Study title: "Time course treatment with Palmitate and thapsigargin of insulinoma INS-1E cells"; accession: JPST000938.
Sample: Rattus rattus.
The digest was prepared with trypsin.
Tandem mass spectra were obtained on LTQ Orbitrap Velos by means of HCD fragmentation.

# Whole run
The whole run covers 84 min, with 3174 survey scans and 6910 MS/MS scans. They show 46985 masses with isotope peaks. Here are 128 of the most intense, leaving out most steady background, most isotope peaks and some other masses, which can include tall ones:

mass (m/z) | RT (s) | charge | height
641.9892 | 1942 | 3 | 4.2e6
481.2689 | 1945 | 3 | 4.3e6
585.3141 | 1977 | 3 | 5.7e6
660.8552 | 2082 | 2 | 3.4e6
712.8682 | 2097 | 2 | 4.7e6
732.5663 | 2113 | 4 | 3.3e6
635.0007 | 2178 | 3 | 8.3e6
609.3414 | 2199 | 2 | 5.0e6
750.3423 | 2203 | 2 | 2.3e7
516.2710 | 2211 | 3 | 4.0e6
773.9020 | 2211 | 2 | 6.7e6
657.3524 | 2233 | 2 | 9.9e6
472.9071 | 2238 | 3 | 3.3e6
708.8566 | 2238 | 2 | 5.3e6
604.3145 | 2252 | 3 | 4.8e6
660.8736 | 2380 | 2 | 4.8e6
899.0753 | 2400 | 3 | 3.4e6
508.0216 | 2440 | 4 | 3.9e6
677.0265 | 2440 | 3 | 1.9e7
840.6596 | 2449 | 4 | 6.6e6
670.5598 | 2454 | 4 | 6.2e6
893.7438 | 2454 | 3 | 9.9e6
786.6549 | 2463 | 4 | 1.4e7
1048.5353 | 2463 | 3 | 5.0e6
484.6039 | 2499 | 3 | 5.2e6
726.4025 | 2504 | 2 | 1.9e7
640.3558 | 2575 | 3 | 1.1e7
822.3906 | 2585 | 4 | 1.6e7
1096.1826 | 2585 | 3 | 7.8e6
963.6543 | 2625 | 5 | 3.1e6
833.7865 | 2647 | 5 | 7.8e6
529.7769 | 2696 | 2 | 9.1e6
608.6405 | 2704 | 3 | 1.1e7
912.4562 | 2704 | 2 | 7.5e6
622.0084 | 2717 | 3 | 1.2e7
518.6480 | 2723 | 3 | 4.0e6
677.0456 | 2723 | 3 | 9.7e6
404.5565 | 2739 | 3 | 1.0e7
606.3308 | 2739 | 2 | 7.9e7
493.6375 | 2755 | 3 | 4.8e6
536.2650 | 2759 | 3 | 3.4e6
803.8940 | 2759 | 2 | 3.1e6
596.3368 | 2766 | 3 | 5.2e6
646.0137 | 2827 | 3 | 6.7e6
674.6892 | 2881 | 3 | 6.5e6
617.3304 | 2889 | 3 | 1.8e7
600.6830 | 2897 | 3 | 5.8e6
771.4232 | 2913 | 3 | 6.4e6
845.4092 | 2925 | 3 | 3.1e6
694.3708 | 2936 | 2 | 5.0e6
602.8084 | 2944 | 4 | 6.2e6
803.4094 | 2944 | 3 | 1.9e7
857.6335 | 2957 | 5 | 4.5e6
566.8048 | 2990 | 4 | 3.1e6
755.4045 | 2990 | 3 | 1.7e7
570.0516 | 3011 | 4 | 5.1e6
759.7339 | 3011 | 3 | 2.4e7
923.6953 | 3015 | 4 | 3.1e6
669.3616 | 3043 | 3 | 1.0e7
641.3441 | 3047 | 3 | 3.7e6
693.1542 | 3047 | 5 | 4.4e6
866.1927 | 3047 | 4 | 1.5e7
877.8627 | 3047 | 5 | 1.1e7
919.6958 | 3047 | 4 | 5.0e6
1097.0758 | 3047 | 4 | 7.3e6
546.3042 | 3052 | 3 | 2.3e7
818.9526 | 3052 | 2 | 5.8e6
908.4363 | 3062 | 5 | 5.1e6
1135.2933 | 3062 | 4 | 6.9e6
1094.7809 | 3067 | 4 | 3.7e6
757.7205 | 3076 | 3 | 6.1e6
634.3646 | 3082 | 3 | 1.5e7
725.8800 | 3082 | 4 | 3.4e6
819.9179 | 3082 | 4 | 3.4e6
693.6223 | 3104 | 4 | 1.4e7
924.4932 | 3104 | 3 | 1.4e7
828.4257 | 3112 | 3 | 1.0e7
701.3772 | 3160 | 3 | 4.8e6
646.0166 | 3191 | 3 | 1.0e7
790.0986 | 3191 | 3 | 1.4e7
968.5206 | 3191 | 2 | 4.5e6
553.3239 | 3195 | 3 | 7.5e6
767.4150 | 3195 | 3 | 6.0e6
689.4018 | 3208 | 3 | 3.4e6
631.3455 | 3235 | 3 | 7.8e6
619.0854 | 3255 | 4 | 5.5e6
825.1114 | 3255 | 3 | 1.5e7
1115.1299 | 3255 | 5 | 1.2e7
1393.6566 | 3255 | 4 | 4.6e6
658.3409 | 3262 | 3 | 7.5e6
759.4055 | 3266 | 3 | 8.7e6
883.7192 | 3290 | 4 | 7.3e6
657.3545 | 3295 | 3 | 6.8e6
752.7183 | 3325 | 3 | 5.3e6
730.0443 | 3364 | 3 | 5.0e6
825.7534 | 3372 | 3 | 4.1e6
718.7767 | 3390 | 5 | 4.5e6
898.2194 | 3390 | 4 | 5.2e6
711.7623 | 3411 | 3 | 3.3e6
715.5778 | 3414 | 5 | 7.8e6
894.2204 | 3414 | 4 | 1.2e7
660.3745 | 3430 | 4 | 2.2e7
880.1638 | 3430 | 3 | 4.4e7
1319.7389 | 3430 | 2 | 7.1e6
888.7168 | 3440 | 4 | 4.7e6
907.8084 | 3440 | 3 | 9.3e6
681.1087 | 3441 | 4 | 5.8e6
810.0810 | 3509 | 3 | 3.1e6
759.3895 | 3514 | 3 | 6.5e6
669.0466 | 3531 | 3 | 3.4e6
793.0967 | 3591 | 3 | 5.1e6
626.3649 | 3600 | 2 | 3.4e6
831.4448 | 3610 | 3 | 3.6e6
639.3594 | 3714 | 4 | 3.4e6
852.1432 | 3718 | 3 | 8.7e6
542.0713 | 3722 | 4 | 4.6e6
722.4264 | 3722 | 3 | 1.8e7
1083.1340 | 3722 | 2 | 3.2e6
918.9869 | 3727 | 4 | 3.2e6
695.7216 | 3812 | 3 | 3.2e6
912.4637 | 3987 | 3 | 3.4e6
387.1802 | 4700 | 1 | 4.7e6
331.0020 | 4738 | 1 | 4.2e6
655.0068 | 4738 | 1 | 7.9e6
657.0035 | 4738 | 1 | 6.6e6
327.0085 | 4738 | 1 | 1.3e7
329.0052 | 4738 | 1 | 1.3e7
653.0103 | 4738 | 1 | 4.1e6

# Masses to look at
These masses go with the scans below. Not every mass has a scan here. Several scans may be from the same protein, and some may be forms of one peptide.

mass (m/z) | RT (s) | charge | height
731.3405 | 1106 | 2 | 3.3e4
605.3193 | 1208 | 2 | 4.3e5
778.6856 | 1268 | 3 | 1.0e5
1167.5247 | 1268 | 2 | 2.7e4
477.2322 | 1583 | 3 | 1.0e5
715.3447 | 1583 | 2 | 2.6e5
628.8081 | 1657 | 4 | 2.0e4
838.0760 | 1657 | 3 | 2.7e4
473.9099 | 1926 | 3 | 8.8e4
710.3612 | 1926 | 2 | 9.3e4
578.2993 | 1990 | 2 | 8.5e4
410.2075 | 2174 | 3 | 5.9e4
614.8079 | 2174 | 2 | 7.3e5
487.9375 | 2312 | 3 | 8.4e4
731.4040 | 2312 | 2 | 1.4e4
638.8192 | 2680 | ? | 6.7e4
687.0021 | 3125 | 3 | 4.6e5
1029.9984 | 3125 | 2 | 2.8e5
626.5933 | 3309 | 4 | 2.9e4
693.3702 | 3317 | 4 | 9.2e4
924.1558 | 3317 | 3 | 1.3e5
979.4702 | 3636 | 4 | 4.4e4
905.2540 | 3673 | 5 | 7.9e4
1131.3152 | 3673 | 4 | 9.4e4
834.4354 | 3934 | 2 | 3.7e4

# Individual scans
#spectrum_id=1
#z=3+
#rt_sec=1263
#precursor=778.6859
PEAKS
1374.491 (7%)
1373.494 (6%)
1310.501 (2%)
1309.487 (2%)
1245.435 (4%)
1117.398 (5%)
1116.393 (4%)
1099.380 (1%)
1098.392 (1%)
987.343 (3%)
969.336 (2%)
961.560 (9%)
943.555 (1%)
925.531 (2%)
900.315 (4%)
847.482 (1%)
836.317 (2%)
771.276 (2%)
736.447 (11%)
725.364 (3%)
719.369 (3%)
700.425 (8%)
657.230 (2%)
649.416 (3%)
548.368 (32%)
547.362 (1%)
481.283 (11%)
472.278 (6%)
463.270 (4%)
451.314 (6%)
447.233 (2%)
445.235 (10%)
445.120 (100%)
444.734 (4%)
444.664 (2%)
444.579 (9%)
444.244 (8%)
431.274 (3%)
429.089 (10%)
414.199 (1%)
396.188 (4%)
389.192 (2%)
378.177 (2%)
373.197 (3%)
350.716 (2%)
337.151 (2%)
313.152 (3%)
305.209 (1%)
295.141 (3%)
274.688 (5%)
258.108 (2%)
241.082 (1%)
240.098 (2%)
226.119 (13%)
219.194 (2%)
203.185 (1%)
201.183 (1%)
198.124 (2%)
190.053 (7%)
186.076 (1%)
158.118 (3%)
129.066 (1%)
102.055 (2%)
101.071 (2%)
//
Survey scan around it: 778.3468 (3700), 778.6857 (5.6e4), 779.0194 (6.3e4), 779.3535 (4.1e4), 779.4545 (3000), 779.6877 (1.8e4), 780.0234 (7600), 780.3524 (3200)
Ranking: {"[Acetyl]-M[Oxidation]ENSHNESEEQPQSTPK[iTRAQ8plex]": "confident, 99%"}
Peak identities: 451.314 y1; 548.368 y2; 274.688 y2^2+; 649.416 y3; 736.447 y4; 961.560 y6; 481.283 y6^2+; 190.053 b1; 657.230 b5; 771.276 b6; 900.315 b7; 987.343 b8; 1116.393 b9; 1245.435 b10; 1373.494 b11; 847.482 y5-17; 943.555 y6-18; 472.278 y6-18^2+; 836.317 b7-64; 969.336 b8-18; 1098.392 b9-18; 1099.380 b9-17; 1309.487 b11-64; 295.141 internal-PQS-18; 313.152 internal-PQS; 414.199 internal-PQST; 101.071 immonium Q; 102.055 immonium E; 305.209 whole tag; 1117.398 b9 isotope; 1310.501 b11-64 isotope; 1374.491 b11 isotope

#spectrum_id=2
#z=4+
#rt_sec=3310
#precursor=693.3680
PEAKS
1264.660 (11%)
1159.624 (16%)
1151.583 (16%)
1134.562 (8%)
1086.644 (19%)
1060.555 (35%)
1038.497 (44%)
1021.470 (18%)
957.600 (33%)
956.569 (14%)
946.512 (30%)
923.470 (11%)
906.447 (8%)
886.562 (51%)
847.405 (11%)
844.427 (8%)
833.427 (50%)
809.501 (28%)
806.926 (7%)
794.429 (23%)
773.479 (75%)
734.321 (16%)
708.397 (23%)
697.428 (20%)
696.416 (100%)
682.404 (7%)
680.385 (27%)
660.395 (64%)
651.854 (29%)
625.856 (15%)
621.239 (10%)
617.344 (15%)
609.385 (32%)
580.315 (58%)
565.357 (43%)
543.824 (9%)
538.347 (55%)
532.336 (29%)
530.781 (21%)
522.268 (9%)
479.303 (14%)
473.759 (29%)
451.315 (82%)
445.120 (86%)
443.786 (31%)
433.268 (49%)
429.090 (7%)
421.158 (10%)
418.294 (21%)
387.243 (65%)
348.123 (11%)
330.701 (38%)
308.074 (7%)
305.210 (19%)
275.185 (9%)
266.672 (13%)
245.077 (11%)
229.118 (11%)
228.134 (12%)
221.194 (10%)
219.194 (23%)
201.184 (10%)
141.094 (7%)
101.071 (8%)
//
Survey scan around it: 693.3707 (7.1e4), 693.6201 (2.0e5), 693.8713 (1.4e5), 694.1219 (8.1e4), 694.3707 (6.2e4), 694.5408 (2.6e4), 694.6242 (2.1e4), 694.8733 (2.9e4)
Ranking: {"[iTRAQ8plex]-QVQLLAEM[Oxidation]C[Carbamidomethyl]ILIDENDNK[iTRAQ8plex]": "confident, 99%"}
Peak identities: 451.315 y1; 565.357 y2; 680.385 y3; 794.429 y4; 923.470 y5; 1038.497 y6; 1151.583 y7; 1264.660 y8; 433.268 b1; 532.336 b2; 660.395 b3; 773.479 b4; 886.562 b5; 957.600 b6; 1086.644 b7; 906.447 y5-17; 1021.470 y6-17; 1134.562 y7-17; 348.123 internal-AEM[Oxidation]; 421.158 internal-M[Oxidation]C[Carbamidomethyl]I; 101.071 immonium Q; 305.210 whole tag

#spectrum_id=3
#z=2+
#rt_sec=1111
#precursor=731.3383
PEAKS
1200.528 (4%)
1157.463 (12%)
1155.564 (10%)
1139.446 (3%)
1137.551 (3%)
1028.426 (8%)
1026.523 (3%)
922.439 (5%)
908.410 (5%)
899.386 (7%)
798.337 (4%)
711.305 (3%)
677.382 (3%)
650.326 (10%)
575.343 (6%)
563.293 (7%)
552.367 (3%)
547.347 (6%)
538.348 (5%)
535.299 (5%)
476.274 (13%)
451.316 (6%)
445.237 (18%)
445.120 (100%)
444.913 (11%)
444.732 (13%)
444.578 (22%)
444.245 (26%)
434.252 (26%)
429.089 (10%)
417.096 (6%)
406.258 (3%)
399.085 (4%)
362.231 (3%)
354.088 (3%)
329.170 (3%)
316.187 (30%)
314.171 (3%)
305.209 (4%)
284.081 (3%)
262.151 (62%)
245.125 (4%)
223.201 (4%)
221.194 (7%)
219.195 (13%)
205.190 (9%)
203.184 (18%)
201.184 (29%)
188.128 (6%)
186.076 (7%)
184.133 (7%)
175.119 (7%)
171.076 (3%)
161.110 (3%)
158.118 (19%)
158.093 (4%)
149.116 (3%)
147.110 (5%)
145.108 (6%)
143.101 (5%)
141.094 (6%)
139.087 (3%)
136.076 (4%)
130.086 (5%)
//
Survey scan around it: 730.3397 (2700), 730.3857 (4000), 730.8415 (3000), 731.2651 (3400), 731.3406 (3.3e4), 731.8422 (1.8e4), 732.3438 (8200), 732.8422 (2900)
Ranking: {"[iTRAQ8plex]-EETSGNYDSR": "confident, 99%"}
Peak identities: 175.119 y1; 262.151 y2; 711.305 y6; 798.337 y7; 899.386 y8; 1028.426 y9; 434.252 b1; 563.293 b2; 922.439 b6; 1200.528 b8; 158.093 y1-17; 245.125 y2-17; 406.258 a1; 535.299 a2; 136.076 immonium Y; 305.209 whole tag

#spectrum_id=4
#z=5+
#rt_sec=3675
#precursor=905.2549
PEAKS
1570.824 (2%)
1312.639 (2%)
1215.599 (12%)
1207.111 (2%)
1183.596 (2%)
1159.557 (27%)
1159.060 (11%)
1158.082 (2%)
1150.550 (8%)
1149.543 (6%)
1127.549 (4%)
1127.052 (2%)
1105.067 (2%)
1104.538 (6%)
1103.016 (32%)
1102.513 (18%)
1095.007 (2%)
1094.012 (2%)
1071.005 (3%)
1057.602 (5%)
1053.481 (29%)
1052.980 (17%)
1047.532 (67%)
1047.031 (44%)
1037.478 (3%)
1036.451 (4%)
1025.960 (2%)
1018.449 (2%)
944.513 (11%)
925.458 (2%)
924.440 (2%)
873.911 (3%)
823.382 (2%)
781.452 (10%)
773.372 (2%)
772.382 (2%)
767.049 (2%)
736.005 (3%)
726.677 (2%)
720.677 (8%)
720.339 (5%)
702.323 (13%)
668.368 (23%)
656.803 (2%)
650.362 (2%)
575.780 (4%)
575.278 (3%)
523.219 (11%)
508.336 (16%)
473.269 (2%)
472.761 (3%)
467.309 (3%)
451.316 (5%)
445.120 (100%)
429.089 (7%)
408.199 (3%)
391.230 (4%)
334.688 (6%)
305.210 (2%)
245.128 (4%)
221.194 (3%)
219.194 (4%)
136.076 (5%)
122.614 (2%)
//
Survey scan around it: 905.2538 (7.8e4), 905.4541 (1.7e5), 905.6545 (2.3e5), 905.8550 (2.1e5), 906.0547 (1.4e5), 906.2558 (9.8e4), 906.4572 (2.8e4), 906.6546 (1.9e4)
Ranking: {"[iTRAQ8plex]-NM[Oxidation]QEPIALHEM[Oxidation]DTSNGVLLPFYDPDTSIIYLC[Carbamidomethyl]GK[iTRAQ8plex]": "probable, 90%"}
Peak identities: 451.316 y1; 508.336 y2; 668.368 y3; 334.688 y3^2+; 781.452 y4; 391.230 y4^2+; 944.513 y5; 472.761 y5^2+; 1057.602 y6; 1570.824 y11; 1047.031 y15^2+; 823.382 b4; 1052.980 b16^2+; 1102.513 b17^2+; 1159.060 b18^2+; 1215.599 b19^2+; 650.362 y3-18; 1094.012 b17-17^2+; 1150.550 b18-17^2+; 523.219 internal-PFYD; 136.076 immonium Y; 305.210 whole tag; 473.269 y5^2+ isotope; 1047.532 y15^2+ isotope; 1053.481 b16^2+ isotope; 1103.016 b17^2+ isotope; 1159.557 b18^2+ isotope

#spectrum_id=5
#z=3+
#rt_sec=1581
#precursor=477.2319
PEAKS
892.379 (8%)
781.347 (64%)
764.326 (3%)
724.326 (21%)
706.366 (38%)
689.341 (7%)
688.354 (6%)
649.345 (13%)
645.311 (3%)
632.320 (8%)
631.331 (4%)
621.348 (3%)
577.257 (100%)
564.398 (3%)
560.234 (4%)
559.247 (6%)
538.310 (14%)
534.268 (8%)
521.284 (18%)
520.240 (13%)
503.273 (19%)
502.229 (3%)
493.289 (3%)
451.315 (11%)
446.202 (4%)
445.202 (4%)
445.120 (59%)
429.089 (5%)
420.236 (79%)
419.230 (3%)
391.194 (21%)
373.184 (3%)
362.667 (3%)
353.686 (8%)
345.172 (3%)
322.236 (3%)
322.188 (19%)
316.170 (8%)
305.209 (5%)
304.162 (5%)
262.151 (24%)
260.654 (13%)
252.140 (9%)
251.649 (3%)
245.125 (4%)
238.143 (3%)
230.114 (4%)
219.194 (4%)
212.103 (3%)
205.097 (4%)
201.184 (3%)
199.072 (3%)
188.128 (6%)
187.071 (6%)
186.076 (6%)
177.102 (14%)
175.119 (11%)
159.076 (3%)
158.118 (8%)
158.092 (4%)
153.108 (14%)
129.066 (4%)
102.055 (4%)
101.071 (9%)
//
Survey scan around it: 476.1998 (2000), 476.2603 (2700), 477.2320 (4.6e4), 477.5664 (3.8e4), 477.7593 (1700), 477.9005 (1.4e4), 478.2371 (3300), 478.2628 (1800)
Ranking: {"[iTRAQ8plex]-DTQGFGEESR": "confident, 99%"}
Peak identities: 175.119 y1; 262.151 y2; 391.194 y3; 520.240 y4; 577.257 y5; 724.326 y6; 362.667 y6^2+; 781.347 y7; 420.236 b1; 521.284 b2; 649.345 b3; 706.366 b4; 158.092 y1-17; 245.125 y2-17; 373.184 y3-18; 502.229 y4-18; 559.247 y5-18; 560.234 y5-17; 764.326 y7-17; 892.379 y8-17; 446.202 y8-18^2+; 503.273 b2-18; 631.331 b3-18; 632.320 b3-17; 688.354 b4-18; 689.341 b4-17; 493.289 a2; 621.348 a3; 159.076 internal-GE-28; 177.102 internal-GF-28; 187.071 internal-GE; 205.097 internal-GF; 212.103 internal-TQ-18; 230.114 internal-TQ; 101.071 immonium Q; 102.055 immonium E; 305.209 whole tag

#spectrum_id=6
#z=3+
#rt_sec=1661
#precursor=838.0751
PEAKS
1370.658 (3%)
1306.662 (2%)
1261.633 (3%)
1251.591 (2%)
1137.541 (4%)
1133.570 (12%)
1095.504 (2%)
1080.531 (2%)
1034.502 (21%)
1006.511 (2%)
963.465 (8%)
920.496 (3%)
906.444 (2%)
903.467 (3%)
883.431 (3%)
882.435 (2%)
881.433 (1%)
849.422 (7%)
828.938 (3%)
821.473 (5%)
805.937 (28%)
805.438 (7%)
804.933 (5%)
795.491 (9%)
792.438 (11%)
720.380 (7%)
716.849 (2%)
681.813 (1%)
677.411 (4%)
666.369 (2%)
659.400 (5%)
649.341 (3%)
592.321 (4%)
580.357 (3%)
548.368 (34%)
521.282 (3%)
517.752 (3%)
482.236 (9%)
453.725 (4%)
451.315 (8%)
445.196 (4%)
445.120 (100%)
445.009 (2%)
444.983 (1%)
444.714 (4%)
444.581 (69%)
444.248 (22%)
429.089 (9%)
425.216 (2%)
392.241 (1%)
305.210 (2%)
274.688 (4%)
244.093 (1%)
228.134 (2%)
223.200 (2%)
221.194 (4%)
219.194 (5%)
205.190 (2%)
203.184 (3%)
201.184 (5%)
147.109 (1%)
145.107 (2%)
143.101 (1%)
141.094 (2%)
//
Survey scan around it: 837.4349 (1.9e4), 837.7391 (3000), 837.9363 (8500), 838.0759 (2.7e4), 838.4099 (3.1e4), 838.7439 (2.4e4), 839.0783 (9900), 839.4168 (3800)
Ranking: {"[iTRAQ8plex]-SEAGAEGGAVQNGC[Carbamidomethyl]QDEPK[iTRAQ8plex]": "confident, 99%"}
Peak identities: 451.315 y1; 548.368 y2; 274.688 y2^2+; 677.411 y3; 792.438 y4; 920.496 y5; 1080.531 y6; 1137.541 y7; 1251.591 y8; 392.241 b1; 521.282 b2; 592.321 b3; 649.341 b4; 720.380 b5; 849.422 b6; 906.444 b7; 963.465 b8; 1034.502 b9; 1133.570 b10; 1261.633 b11; 659.400 y3-18; 903.467 y5-17; 681.813 y9-17^2+; 1006.511 a9; 228.134 internal-GAV; 244.093 internal-EGG; 305.210 whole tag

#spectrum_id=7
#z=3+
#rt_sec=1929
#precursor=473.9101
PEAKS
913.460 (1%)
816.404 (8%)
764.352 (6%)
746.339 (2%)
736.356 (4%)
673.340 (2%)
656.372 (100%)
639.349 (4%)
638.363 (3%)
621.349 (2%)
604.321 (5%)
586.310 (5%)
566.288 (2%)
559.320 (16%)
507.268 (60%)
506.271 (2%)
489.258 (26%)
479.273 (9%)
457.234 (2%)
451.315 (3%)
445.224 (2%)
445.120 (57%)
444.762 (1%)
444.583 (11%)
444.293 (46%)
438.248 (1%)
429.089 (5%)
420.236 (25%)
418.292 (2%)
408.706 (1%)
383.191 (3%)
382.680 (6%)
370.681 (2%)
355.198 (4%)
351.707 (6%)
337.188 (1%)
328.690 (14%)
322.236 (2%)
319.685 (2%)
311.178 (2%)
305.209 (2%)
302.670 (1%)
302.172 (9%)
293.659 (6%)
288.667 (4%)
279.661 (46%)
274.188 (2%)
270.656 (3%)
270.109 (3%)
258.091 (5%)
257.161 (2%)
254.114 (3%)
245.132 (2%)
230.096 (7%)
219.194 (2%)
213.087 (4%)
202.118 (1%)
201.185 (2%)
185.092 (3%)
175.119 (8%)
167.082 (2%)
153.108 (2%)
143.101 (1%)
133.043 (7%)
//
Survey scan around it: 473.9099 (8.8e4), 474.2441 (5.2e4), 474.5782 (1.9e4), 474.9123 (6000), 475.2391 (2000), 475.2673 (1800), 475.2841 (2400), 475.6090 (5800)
Ranking: {"[iTRAQ8plex]-DSPC[Carbamidomethyl]PDGIVR": "confident, 99%"}
Peak identities: 175.119 y1; 274.188 y2; 444.293 y4; 559.320 y5; 656.372 y6; 328.690 y6^2+; 816.404 y7; 408.706 y7^2+; 913.460 y8; 457.234 y8^2+; 420.236 b1; 507.268 b2; 604.321 b3; 764.352 b4; 257.161 y2-17; 638.363 y6-18; 639.349 y6-17; 319.685 y6-18^2+; 489.258 b2-18; 586.310 b3-18; 746.339 b4-18; 479.273 a2; 736.356 a4; 167.082 internal-SP-18; 185.092 internal-SP; 213.087 internal-PD; 230.096 internal-PC[Carbamidomethyl]-28; 258.091 internal-PC[Carbamidomethyl]; 270.109 internal-PDG; 383.191 internal-PDGI; 133.043 immonium C(cam); 305.209 whole tag

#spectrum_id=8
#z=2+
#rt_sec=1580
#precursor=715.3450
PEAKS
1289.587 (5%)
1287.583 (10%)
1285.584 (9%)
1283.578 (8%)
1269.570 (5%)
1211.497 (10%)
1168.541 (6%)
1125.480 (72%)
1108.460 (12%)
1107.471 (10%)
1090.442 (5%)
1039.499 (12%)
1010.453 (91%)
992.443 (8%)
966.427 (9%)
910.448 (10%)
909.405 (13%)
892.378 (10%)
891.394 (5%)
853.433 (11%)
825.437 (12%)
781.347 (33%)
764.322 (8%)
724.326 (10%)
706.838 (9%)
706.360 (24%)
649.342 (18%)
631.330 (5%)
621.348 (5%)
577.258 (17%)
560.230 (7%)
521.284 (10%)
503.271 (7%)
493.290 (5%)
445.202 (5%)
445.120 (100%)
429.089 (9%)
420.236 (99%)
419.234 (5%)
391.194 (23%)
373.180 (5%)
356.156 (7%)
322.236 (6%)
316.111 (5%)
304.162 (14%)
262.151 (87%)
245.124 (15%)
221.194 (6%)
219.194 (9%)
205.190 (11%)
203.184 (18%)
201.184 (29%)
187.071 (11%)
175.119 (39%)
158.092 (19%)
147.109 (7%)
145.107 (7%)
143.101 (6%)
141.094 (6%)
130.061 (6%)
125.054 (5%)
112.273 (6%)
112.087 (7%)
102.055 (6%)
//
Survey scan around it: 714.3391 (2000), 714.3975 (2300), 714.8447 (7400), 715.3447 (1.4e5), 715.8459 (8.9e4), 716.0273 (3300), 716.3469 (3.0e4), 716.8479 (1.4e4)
The same neutral mass as scan 5, in a different charge state and at about the same time. Recurring here: scan 5's b3, b4, y1, y2, y3, y5, y6 and y7.
Ranking: {"[iTRAQ8plex]-DTQGFGEESR": "confident, 99%"}
Peak identities: 175.119 y1; 262.151 y2; 391.194 y3; 577.258 y5; 724.326 y6; 781.347 y7; 909.405 y8; 1010.453 y9; 420.236 b1; 521.284 b2; 649.342 b3; 706.360 b4; 853.433 b5; 910.448 b6; 1039.499 b7; 1168.541 b8; 158.092 y1-17; 245.124 y2-17; 373.180 y3-18; 560.230 y5-17; 764.322 y7-17; 891.394 y8-18; 892.378 y8-17; 992.443 y9-18; 503.271 b2-18; 631.330 b3-18; 493.290 a2; 621.348 a3; 825.437 a5; 706.838 parent-17^2+; 187.071 internal-GE; 316.111 internal-GEE; 102.055 immonium E; 112.087 immonium R-17

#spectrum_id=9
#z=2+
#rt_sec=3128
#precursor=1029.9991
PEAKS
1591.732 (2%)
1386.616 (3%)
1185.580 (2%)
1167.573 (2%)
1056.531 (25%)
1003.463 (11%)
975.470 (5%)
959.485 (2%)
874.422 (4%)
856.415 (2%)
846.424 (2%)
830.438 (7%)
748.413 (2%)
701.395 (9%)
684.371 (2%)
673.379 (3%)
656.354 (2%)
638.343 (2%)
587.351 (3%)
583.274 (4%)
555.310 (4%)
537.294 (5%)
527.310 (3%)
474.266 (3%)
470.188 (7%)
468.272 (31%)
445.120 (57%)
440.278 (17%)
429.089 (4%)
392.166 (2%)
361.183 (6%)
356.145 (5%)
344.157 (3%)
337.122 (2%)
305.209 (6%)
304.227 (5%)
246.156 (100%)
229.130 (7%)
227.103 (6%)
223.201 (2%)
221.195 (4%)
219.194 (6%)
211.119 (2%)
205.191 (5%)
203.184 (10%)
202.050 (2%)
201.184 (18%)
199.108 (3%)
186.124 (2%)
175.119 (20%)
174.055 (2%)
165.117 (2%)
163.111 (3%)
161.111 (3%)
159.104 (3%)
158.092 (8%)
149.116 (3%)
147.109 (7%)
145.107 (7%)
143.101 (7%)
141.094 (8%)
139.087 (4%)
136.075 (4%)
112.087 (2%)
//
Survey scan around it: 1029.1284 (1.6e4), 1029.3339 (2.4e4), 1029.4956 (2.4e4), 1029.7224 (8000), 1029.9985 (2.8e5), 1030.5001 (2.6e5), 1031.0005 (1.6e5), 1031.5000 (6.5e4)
Ranking: {"[iTRAQ8plex]-YSTW[Dioxidation]EPEENILDAR": "probable, 90%"}
Peak identities: 175.119 y1; 246.156 y2; 361.183 y3; 474.266 y4; 587.351 y5; 701.395 y6; 830.438 y7; 959.485 y8; 1056.531 y9; 1185.580 y10; 1591.732 y13; 468.272 b1; 555.310 b2; 656.354 b3; 874.422 b4; 1003.463 b5; 158.092 y1-17; 229.130 y2-17; 344.157 y3-17; 684.371 y6-17; 1167.573 y10-18; 1386.616 y11-17; 537.294 b2-18; 638.343 b3-18; 856.415 b4-18; 440.278 a1; 527.310 a2; 846.424 a4; 975.470 a5; 199.108 internal-EP-28; 227.103 internal-EP; 356.145 internal-EPE; 470.188 internal-PEEN; 583.274 internal-PEENI; 112.087 immonium R-17; 136.075 immonium Y; 305.209 whole tag

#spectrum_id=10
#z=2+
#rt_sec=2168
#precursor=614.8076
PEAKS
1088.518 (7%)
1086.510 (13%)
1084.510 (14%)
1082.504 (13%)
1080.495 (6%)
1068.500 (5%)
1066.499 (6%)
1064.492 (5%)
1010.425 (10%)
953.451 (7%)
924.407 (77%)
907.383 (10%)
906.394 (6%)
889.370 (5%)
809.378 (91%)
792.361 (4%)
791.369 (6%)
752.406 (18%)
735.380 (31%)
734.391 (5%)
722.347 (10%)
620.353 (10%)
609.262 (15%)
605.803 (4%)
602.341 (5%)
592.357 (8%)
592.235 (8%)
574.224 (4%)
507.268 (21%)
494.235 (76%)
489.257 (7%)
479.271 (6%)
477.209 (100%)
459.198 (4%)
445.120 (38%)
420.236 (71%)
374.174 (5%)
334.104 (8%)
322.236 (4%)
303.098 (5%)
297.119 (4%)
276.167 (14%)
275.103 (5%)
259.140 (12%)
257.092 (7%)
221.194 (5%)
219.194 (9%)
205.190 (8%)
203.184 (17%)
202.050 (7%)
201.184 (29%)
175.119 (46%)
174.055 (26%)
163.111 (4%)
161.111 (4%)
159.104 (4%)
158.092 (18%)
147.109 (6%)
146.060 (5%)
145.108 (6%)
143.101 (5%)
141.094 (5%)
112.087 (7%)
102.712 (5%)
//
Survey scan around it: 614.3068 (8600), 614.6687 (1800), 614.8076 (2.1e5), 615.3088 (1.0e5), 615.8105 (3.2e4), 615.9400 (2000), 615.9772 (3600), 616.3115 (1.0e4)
Ranking: {"[iTRAQ8plex]-DSLDW[Dioxidation]TR": "probable, 90%"}
Peak identities: 175.119 y1; 276.167 y2; 494.235 y3; 609.262 y4; 722.347 y5; 809.378 y6; 420.236 b1; 507.268 b2; 620.353 b3; 735.380 b4; 953.451 b5; 158.092 y1-17; 259.140 y2-17; 477.209 y3-17; 592.235 y4-17; 791.369 y6-18; 489.257 b2-18; 602.341 b3-18; 479.271 a2; 592.357 a3; 605.803 parent-18^2+; 334.104 internal-DW[Dioxidation]; 112.087 immonium R-17; 792.361 y6-18 isotope

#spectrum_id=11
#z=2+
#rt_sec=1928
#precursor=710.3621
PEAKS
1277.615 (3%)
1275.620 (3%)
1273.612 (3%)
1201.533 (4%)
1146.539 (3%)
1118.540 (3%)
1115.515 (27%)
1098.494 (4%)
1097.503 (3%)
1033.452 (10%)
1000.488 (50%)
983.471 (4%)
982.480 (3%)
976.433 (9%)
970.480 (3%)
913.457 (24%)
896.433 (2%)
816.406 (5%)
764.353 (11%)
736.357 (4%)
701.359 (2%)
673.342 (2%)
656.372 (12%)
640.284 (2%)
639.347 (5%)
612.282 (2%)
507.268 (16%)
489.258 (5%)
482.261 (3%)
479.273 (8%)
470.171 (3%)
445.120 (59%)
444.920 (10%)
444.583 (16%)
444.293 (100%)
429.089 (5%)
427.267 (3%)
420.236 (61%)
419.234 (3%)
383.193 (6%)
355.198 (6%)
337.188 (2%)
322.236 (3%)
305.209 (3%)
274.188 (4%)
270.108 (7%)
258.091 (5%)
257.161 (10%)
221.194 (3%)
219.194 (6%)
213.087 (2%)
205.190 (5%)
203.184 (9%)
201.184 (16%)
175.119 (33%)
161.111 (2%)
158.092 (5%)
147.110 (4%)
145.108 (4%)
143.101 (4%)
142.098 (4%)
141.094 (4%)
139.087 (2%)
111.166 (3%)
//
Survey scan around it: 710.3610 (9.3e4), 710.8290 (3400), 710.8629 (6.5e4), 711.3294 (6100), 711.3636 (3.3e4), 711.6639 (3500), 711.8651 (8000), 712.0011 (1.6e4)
Same neutral mass as scan 7, at another charge and at about the same time. Recurring here: that scan's b2, b4, y1, y2, y4, y6, y7 and y8.
Ranking: {"[iTRAQ8plex]-DSPC[Carbamidomethyl]PDGIVR": "confident, 99%"}
Peak identities: 175.119 y1; 274.188 y2; 444.293 y4; 656.372 y6; 816.406 y7; 913.457 y8; 1000.488 y9; 420.236 b1; 507.268 b2; 764.353 b4; 976.433 b6; 1033.452 b7; 1146.539 b8; 158.092 y1-17; 257.161 y2-17; 427.267 y4-17; 639.347 y6-17; 896.433 y8-17; 982.480 y9-18; 983.471 y9-17; 489.258 b2-18; 479.273 a2; 736.357 a4; 1118.540 a8; 701.359 parent-18^2+; 213.087 internal-PD; 258.091 internal-PC[Carbamidomethyl]; 270.108 internal-PDG; 383.193 internal-PDGI; 470.171 internal-PC[Carbamidomethyl]PD; 482.261 internal-PDGIV; 640.284 internal-PC[Carbamidomethyl]PDGI; 305.209 whole tag

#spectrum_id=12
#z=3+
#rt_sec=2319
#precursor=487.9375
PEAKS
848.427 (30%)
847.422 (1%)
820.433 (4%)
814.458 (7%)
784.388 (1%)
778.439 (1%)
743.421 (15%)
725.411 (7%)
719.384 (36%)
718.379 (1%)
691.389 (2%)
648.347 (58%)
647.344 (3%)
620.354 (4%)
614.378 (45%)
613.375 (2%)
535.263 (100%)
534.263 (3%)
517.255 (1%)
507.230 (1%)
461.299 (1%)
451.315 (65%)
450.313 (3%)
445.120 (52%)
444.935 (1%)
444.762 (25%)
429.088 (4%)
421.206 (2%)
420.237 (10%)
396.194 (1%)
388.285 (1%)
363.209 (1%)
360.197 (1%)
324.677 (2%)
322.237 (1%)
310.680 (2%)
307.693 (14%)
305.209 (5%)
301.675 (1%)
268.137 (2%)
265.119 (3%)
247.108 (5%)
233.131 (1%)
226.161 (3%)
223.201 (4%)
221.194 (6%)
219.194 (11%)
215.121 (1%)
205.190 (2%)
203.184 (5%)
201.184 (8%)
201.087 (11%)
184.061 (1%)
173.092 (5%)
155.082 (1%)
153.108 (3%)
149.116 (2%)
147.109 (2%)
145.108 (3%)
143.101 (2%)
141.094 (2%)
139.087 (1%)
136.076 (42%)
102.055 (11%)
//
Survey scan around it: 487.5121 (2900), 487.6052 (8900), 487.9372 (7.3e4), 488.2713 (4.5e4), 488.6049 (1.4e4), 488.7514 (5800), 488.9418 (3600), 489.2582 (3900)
Ranking: {"[iTRAQ8plex]-DDIAEYK[iTRAQ8plex]": "confident, 99%"}
Peak identities: 451.315 y1; 226.161 y1^2+; 614.378 y2; 307.693 y2^2+; 743.421 y3; 814.458 y4; 420.237 b1; 535.263 b2; 648.347 b3; 719.384 b4; 848.427 b5; 725.411 y3-18; 363.209 y3-18^2+; 517.255 b2-18; 620.354 a3; 691.389 a4; 820.433 a5; 173.092 internal-AE-28; 201.087 internal-AE; 102.055 immonium E; 136.076 immonium Y; 305.209 whole tag

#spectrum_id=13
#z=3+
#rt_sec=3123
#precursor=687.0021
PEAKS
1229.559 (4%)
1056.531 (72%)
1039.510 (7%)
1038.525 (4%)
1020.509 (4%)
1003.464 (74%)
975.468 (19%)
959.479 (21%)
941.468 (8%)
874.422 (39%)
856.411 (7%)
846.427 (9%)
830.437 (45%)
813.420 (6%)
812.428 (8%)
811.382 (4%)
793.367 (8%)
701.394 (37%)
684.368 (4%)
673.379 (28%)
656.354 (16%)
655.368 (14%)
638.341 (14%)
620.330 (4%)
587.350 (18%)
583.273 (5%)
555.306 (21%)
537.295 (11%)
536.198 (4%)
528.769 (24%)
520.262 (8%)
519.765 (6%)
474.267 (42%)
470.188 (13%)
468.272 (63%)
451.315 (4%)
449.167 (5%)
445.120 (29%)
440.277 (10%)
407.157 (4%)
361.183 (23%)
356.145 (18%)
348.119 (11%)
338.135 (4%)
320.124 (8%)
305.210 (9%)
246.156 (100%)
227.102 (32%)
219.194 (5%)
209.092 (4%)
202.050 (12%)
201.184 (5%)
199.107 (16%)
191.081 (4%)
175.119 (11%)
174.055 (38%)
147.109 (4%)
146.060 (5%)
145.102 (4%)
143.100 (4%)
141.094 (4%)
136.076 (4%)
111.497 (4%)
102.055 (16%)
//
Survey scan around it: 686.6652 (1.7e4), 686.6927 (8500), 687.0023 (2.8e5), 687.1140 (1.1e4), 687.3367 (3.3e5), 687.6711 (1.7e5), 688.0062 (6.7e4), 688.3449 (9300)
The same neutral mass as scan 9, in a different charge state and at about the same time. Shared peaks include that scan's y2, y3, y4, y5, y6, y7, y8 and y9.
Ranking: {"[iTRAQ8plex]-YSTW[Dioxidation]EPEENILDAR": "probable, 90%"}
Peak identities: 175.119 y1; 246.156 y2; 361.183 y3; 474.267 y4; 587.350 y5; 701.394 y6; 830.437 y7; 959.479 y8; 1056.531 y9; 528.769 y9^2+; 468.272 b1; 555.306 b2; 656.354 b3; 874.422 b4; 1003.464 b5; 1229.559 b7; 684.368 y6-17; 812.428 y7-18; 941.468 y8-18; 1038.525 y9-18; 1039.510 y9-17; 519.765 y9-18^2+; 520.262 y9-17^2+; 537.295 b2-18; 638.341 b3-18; 856.411 b4-18; 440.277 a1; 846.427 a4; 975.468 a5; 199.107 internal-EP-28; 209.092 internal-EP-18; 227.102 internal-EP; 320.124 internal-TW[Dioxidation]; 338.135 internal-EPE-18; 348.119 internal-W[Dioxidation]E; 356.145 internal-EPE; 407.157 internal-STW[Dioxidation]; 449.167 internal-TW[Dioxidation]E; 470.188 internal-PEEN; 536.198 internal-STW[Dioxidation]E; 583.273 internal-PEENI; 102.055 immonium E; 136.076 immonium Y; 305.210 whole tag; 813.420 y7-18 isotope

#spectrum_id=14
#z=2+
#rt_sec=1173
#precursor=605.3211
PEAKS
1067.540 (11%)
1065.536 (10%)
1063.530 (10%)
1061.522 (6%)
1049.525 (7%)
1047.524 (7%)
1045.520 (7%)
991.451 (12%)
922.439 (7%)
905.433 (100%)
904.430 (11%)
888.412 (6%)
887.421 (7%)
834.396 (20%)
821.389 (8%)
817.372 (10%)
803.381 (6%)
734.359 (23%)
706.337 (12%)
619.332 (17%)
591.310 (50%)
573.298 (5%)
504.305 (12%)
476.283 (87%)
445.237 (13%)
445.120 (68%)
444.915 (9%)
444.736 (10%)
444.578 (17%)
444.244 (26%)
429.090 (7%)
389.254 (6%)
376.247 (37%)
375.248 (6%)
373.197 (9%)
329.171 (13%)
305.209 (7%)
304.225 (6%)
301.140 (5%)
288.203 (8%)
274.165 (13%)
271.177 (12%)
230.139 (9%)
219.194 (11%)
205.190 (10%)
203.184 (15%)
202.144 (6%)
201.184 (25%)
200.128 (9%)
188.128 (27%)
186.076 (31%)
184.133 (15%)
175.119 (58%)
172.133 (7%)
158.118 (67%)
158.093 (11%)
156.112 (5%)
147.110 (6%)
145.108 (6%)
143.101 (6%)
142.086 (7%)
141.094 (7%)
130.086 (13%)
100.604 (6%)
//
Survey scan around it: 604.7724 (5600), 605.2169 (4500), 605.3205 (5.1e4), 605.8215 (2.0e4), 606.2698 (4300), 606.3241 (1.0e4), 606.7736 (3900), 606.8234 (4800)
Ranking: {"[iTRAQ8plex]-AQDDSTLR": "confident, 99%"}
Peak identities: 175.119 y1; 288.203 y2; 389.254 y3; 476.283 y4; 591.310 y5; 706.337 y6; 834.396 y7; 376.247 b1; 504.305 b2; 619.332 b3; 734.359 b4; 821.389 b5; 922.439 b6; 158.093 y1-17; 271.177 y2-17; 573.298 y5-18; 817.372 y7-17; 803.381 b5-18; 904.430 b6-18; 305.209 whole tag

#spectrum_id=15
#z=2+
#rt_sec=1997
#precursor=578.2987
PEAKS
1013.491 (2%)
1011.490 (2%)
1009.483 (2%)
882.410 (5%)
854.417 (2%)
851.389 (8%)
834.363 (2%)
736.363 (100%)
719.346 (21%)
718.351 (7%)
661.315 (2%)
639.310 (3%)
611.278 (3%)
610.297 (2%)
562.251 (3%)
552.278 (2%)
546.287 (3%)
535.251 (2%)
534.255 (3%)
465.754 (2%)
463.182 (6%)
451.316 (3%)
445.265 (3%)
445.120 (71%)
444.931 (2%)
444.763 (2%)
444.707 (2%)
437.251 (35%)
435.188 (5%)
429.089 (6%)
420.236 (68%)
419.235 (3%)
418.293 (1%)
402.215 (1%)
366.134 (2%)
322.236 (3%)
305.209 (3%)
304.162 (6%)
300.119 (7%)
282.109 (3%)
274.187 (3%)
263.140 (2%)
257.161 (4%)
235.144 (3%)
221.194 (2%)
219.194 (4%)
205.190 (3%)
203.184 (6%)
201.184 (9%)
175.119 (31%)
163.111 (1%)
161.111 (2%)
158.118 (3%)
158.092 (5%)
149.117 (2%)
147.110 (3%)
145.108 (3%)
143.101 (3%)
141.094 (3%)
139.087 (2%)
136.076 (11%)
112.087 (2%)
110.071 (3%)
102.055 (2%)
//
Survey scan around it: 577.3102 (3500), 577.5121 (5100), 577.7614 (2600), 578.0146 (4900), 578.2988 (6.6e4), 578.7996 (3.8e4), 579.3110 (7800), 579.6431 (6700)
Ranking: {"[iTRAQ8plex]-DPSDYVR": "confident, 99%"}
Peak identities: 175.119 y1; 274.187 y2; 437.251 y3; 552.278 y4; 639.310 y5; 736.363 y6; 420.236 b1; 719.346 b4; 882.410 b5; 158.092 y1-17; 257.161 y2-17; 419.235 y3-18; 535.251 y4-17; 718.351 y6-18; 854.417 a5; 235.144 internal-YV-28; 263.140 internal-YV; 282.109 internal-PSD-18; 300.119 internal-PSD; 366.134 internal-SDY; 463.182 internal-PSDY; 562.251 internal-PSDYV; 112.087 immonium R-17; 136.076 immonium Y; 305.209 whole tag

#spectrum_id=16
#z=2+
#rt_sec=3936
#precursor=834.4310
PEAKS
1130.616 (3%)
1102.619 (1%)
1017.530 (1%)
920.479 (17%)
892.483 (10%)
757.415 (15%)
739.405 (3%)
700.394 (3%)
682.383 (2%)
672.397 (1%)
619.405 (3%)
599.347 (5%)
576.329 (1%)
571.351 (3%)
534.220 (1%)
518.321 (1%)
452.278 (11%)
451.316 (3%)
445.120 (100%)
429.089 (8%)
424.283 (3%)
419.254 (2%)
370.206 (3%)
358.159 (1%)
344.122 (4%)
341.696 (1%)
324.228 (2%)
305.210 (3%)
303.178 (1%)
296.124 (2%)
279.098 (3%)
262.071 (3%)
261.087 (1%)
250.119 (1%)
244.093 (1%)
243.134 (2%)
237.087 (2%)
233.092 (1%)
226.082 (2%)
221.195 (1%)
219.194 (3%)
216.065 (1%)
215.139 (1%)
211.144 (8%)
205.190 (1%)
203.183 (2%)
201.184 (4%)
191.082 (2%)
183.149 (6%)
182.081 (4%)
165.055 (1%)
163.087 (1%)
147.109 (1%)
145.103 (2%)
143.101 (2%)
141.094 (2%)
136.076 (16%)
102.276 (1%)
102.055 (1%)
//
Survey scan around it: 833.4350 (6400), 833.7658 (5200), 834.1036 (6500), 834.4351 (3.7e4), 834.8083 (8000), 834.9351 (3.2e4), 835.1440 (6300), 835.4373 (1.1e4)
Ranking: unassigned

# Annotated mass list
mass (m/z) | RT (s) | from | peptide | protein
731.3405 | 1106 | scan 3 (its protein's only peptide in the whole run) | [iTRAQ8plex]-EETSGNYDSR | Diaph1 (rests on one peptide)
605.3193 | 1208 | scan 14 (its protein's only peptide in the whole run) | [iTRAQ8plex]-AQDDSTLR | Ppp1r13l (rests on one peptide)
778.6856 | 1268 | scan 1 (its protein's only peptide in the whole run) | [Acetyl]-M[Oxidation]ENSHNESEEQPQSTPK[iTRAQ8plex] | Tceal1 (rests on one peptide)
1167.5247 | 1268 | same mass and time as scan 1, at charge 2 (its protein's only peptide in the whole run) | [Acetyl]-M[Oxidation]ENSHNESEEQPQSTPK[iTRAQ8plex] | Tceal1 (rests on one peptide)
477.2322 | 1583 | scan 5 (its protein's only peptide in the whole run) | [iTRAQ8plex]-DTQGFGEESR | Smim7 (rests on one peptide)
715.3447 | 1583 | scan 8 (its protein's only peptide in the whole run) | [iTRAQ8plex]-DTQGFGEESR | Smim7 (rests on one peptide)
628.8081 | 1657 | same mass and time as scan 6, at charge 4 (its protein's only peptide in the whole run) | [iTRAQ8plex]-SEAGAEGGAVQNGC[Carbamidomethyl]QDEPK[iTRAQ8plex] | Adcy9 (rests on one peptide)
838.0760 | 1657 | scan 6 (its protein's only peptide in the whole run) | [iTRAQ8plex]-SEAGAEGGAVQNGC[Carbamidomethyl]QDEPK[iTRAQ8plex] | Adcy9 (rests on one peptide)
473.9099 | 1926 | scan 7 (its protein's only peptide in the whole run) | [iTRAQ8plex]-DSPC[Carbamidomethyl]PDGIVR | Marveld2 (rests on one peptide)
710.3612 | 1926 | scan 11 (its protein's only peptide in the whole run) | [iTRAQ8plex]-DSPC[Carbamidomethyl]PDGIVR | Marveld2 (rests on one peptide)
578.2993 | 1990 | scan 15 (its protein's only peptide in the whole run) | [iTRAQ8plex]-DPSDYVR | Rbm42 (rests on one peptide)
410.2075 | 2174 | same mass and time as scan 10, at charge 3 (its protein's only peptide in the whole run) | [iTRAQ8plex]-DSLDW[Dioxidation]TR | Jmjd6 (rests on one peptide)
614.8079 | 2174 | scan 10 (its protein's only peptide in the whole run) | [iTRAQ8plex]-DSLDW[Dioxidation]TR | Jmjd6 (rests on one peptide)
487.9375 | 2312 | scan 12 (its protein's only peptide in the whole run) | [iTRAQ8plex]-DDIAEYK[iTRAQ8plex] | Bysl (rests on one peptide)
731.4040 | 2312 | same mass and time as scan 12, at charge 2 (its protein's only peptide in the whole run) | [iTRAQ8plex]-DDIAEYK[iTRAQ8plex] | Bysl (rests on one peptide)
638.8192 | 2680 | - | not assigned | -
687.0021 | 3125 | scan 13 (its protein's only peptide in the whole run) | [iTRAQ8plex]-YSTW[Dioxidation]EPEENILDAR | Cbx8 (rests on one peptide)
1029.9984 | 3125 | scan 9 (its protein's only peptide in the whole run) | [iTRAQ8plex]-YSTW[Dioxidation]EPEENILDAR | Cbx8 (rests on one peptide)
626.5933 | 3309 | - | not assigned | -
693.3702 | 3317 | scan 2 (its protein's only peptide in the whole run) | [iTRAQ8plex]-QVQLLAEM[Oxidation]C[Carbamidomethyl]ILIDENDNK[iTRAQ8plex] | Idi1 (rests on one peptide)
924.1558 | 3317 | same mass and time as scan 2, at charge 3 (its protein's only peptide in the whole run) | [iTRAQ8plex]-QVQLLAEM[Oxidation]C[Carbamidomethyl]ILIDENDNK[iTRAQ8plex] | Idi1 (rests on one peptide)
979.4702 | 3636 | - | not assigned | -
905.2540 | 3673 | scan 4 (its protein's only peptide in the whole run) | [iTRAQ8plex]-NM[Oxidation]QEPIALHEM[Oxidation]DTSNGVLLPFYDPDTSIIYLC[Carbamidomethyl]GK[iTRAQ8plex] | Coro1c (rests on one peptide)
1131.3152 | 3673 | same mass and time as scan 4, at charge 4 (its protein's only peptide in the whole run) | [iTRAQ8plex]-NM[Oxidation]QEPIALHEM[Oxidation]DTSNGVLLPFYDPDTSIIYLC[Carbamidomethyl]GK[iTRAQ8plex] | Coro1c (rests on one peptide)
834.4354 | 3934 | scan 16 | not assigned | -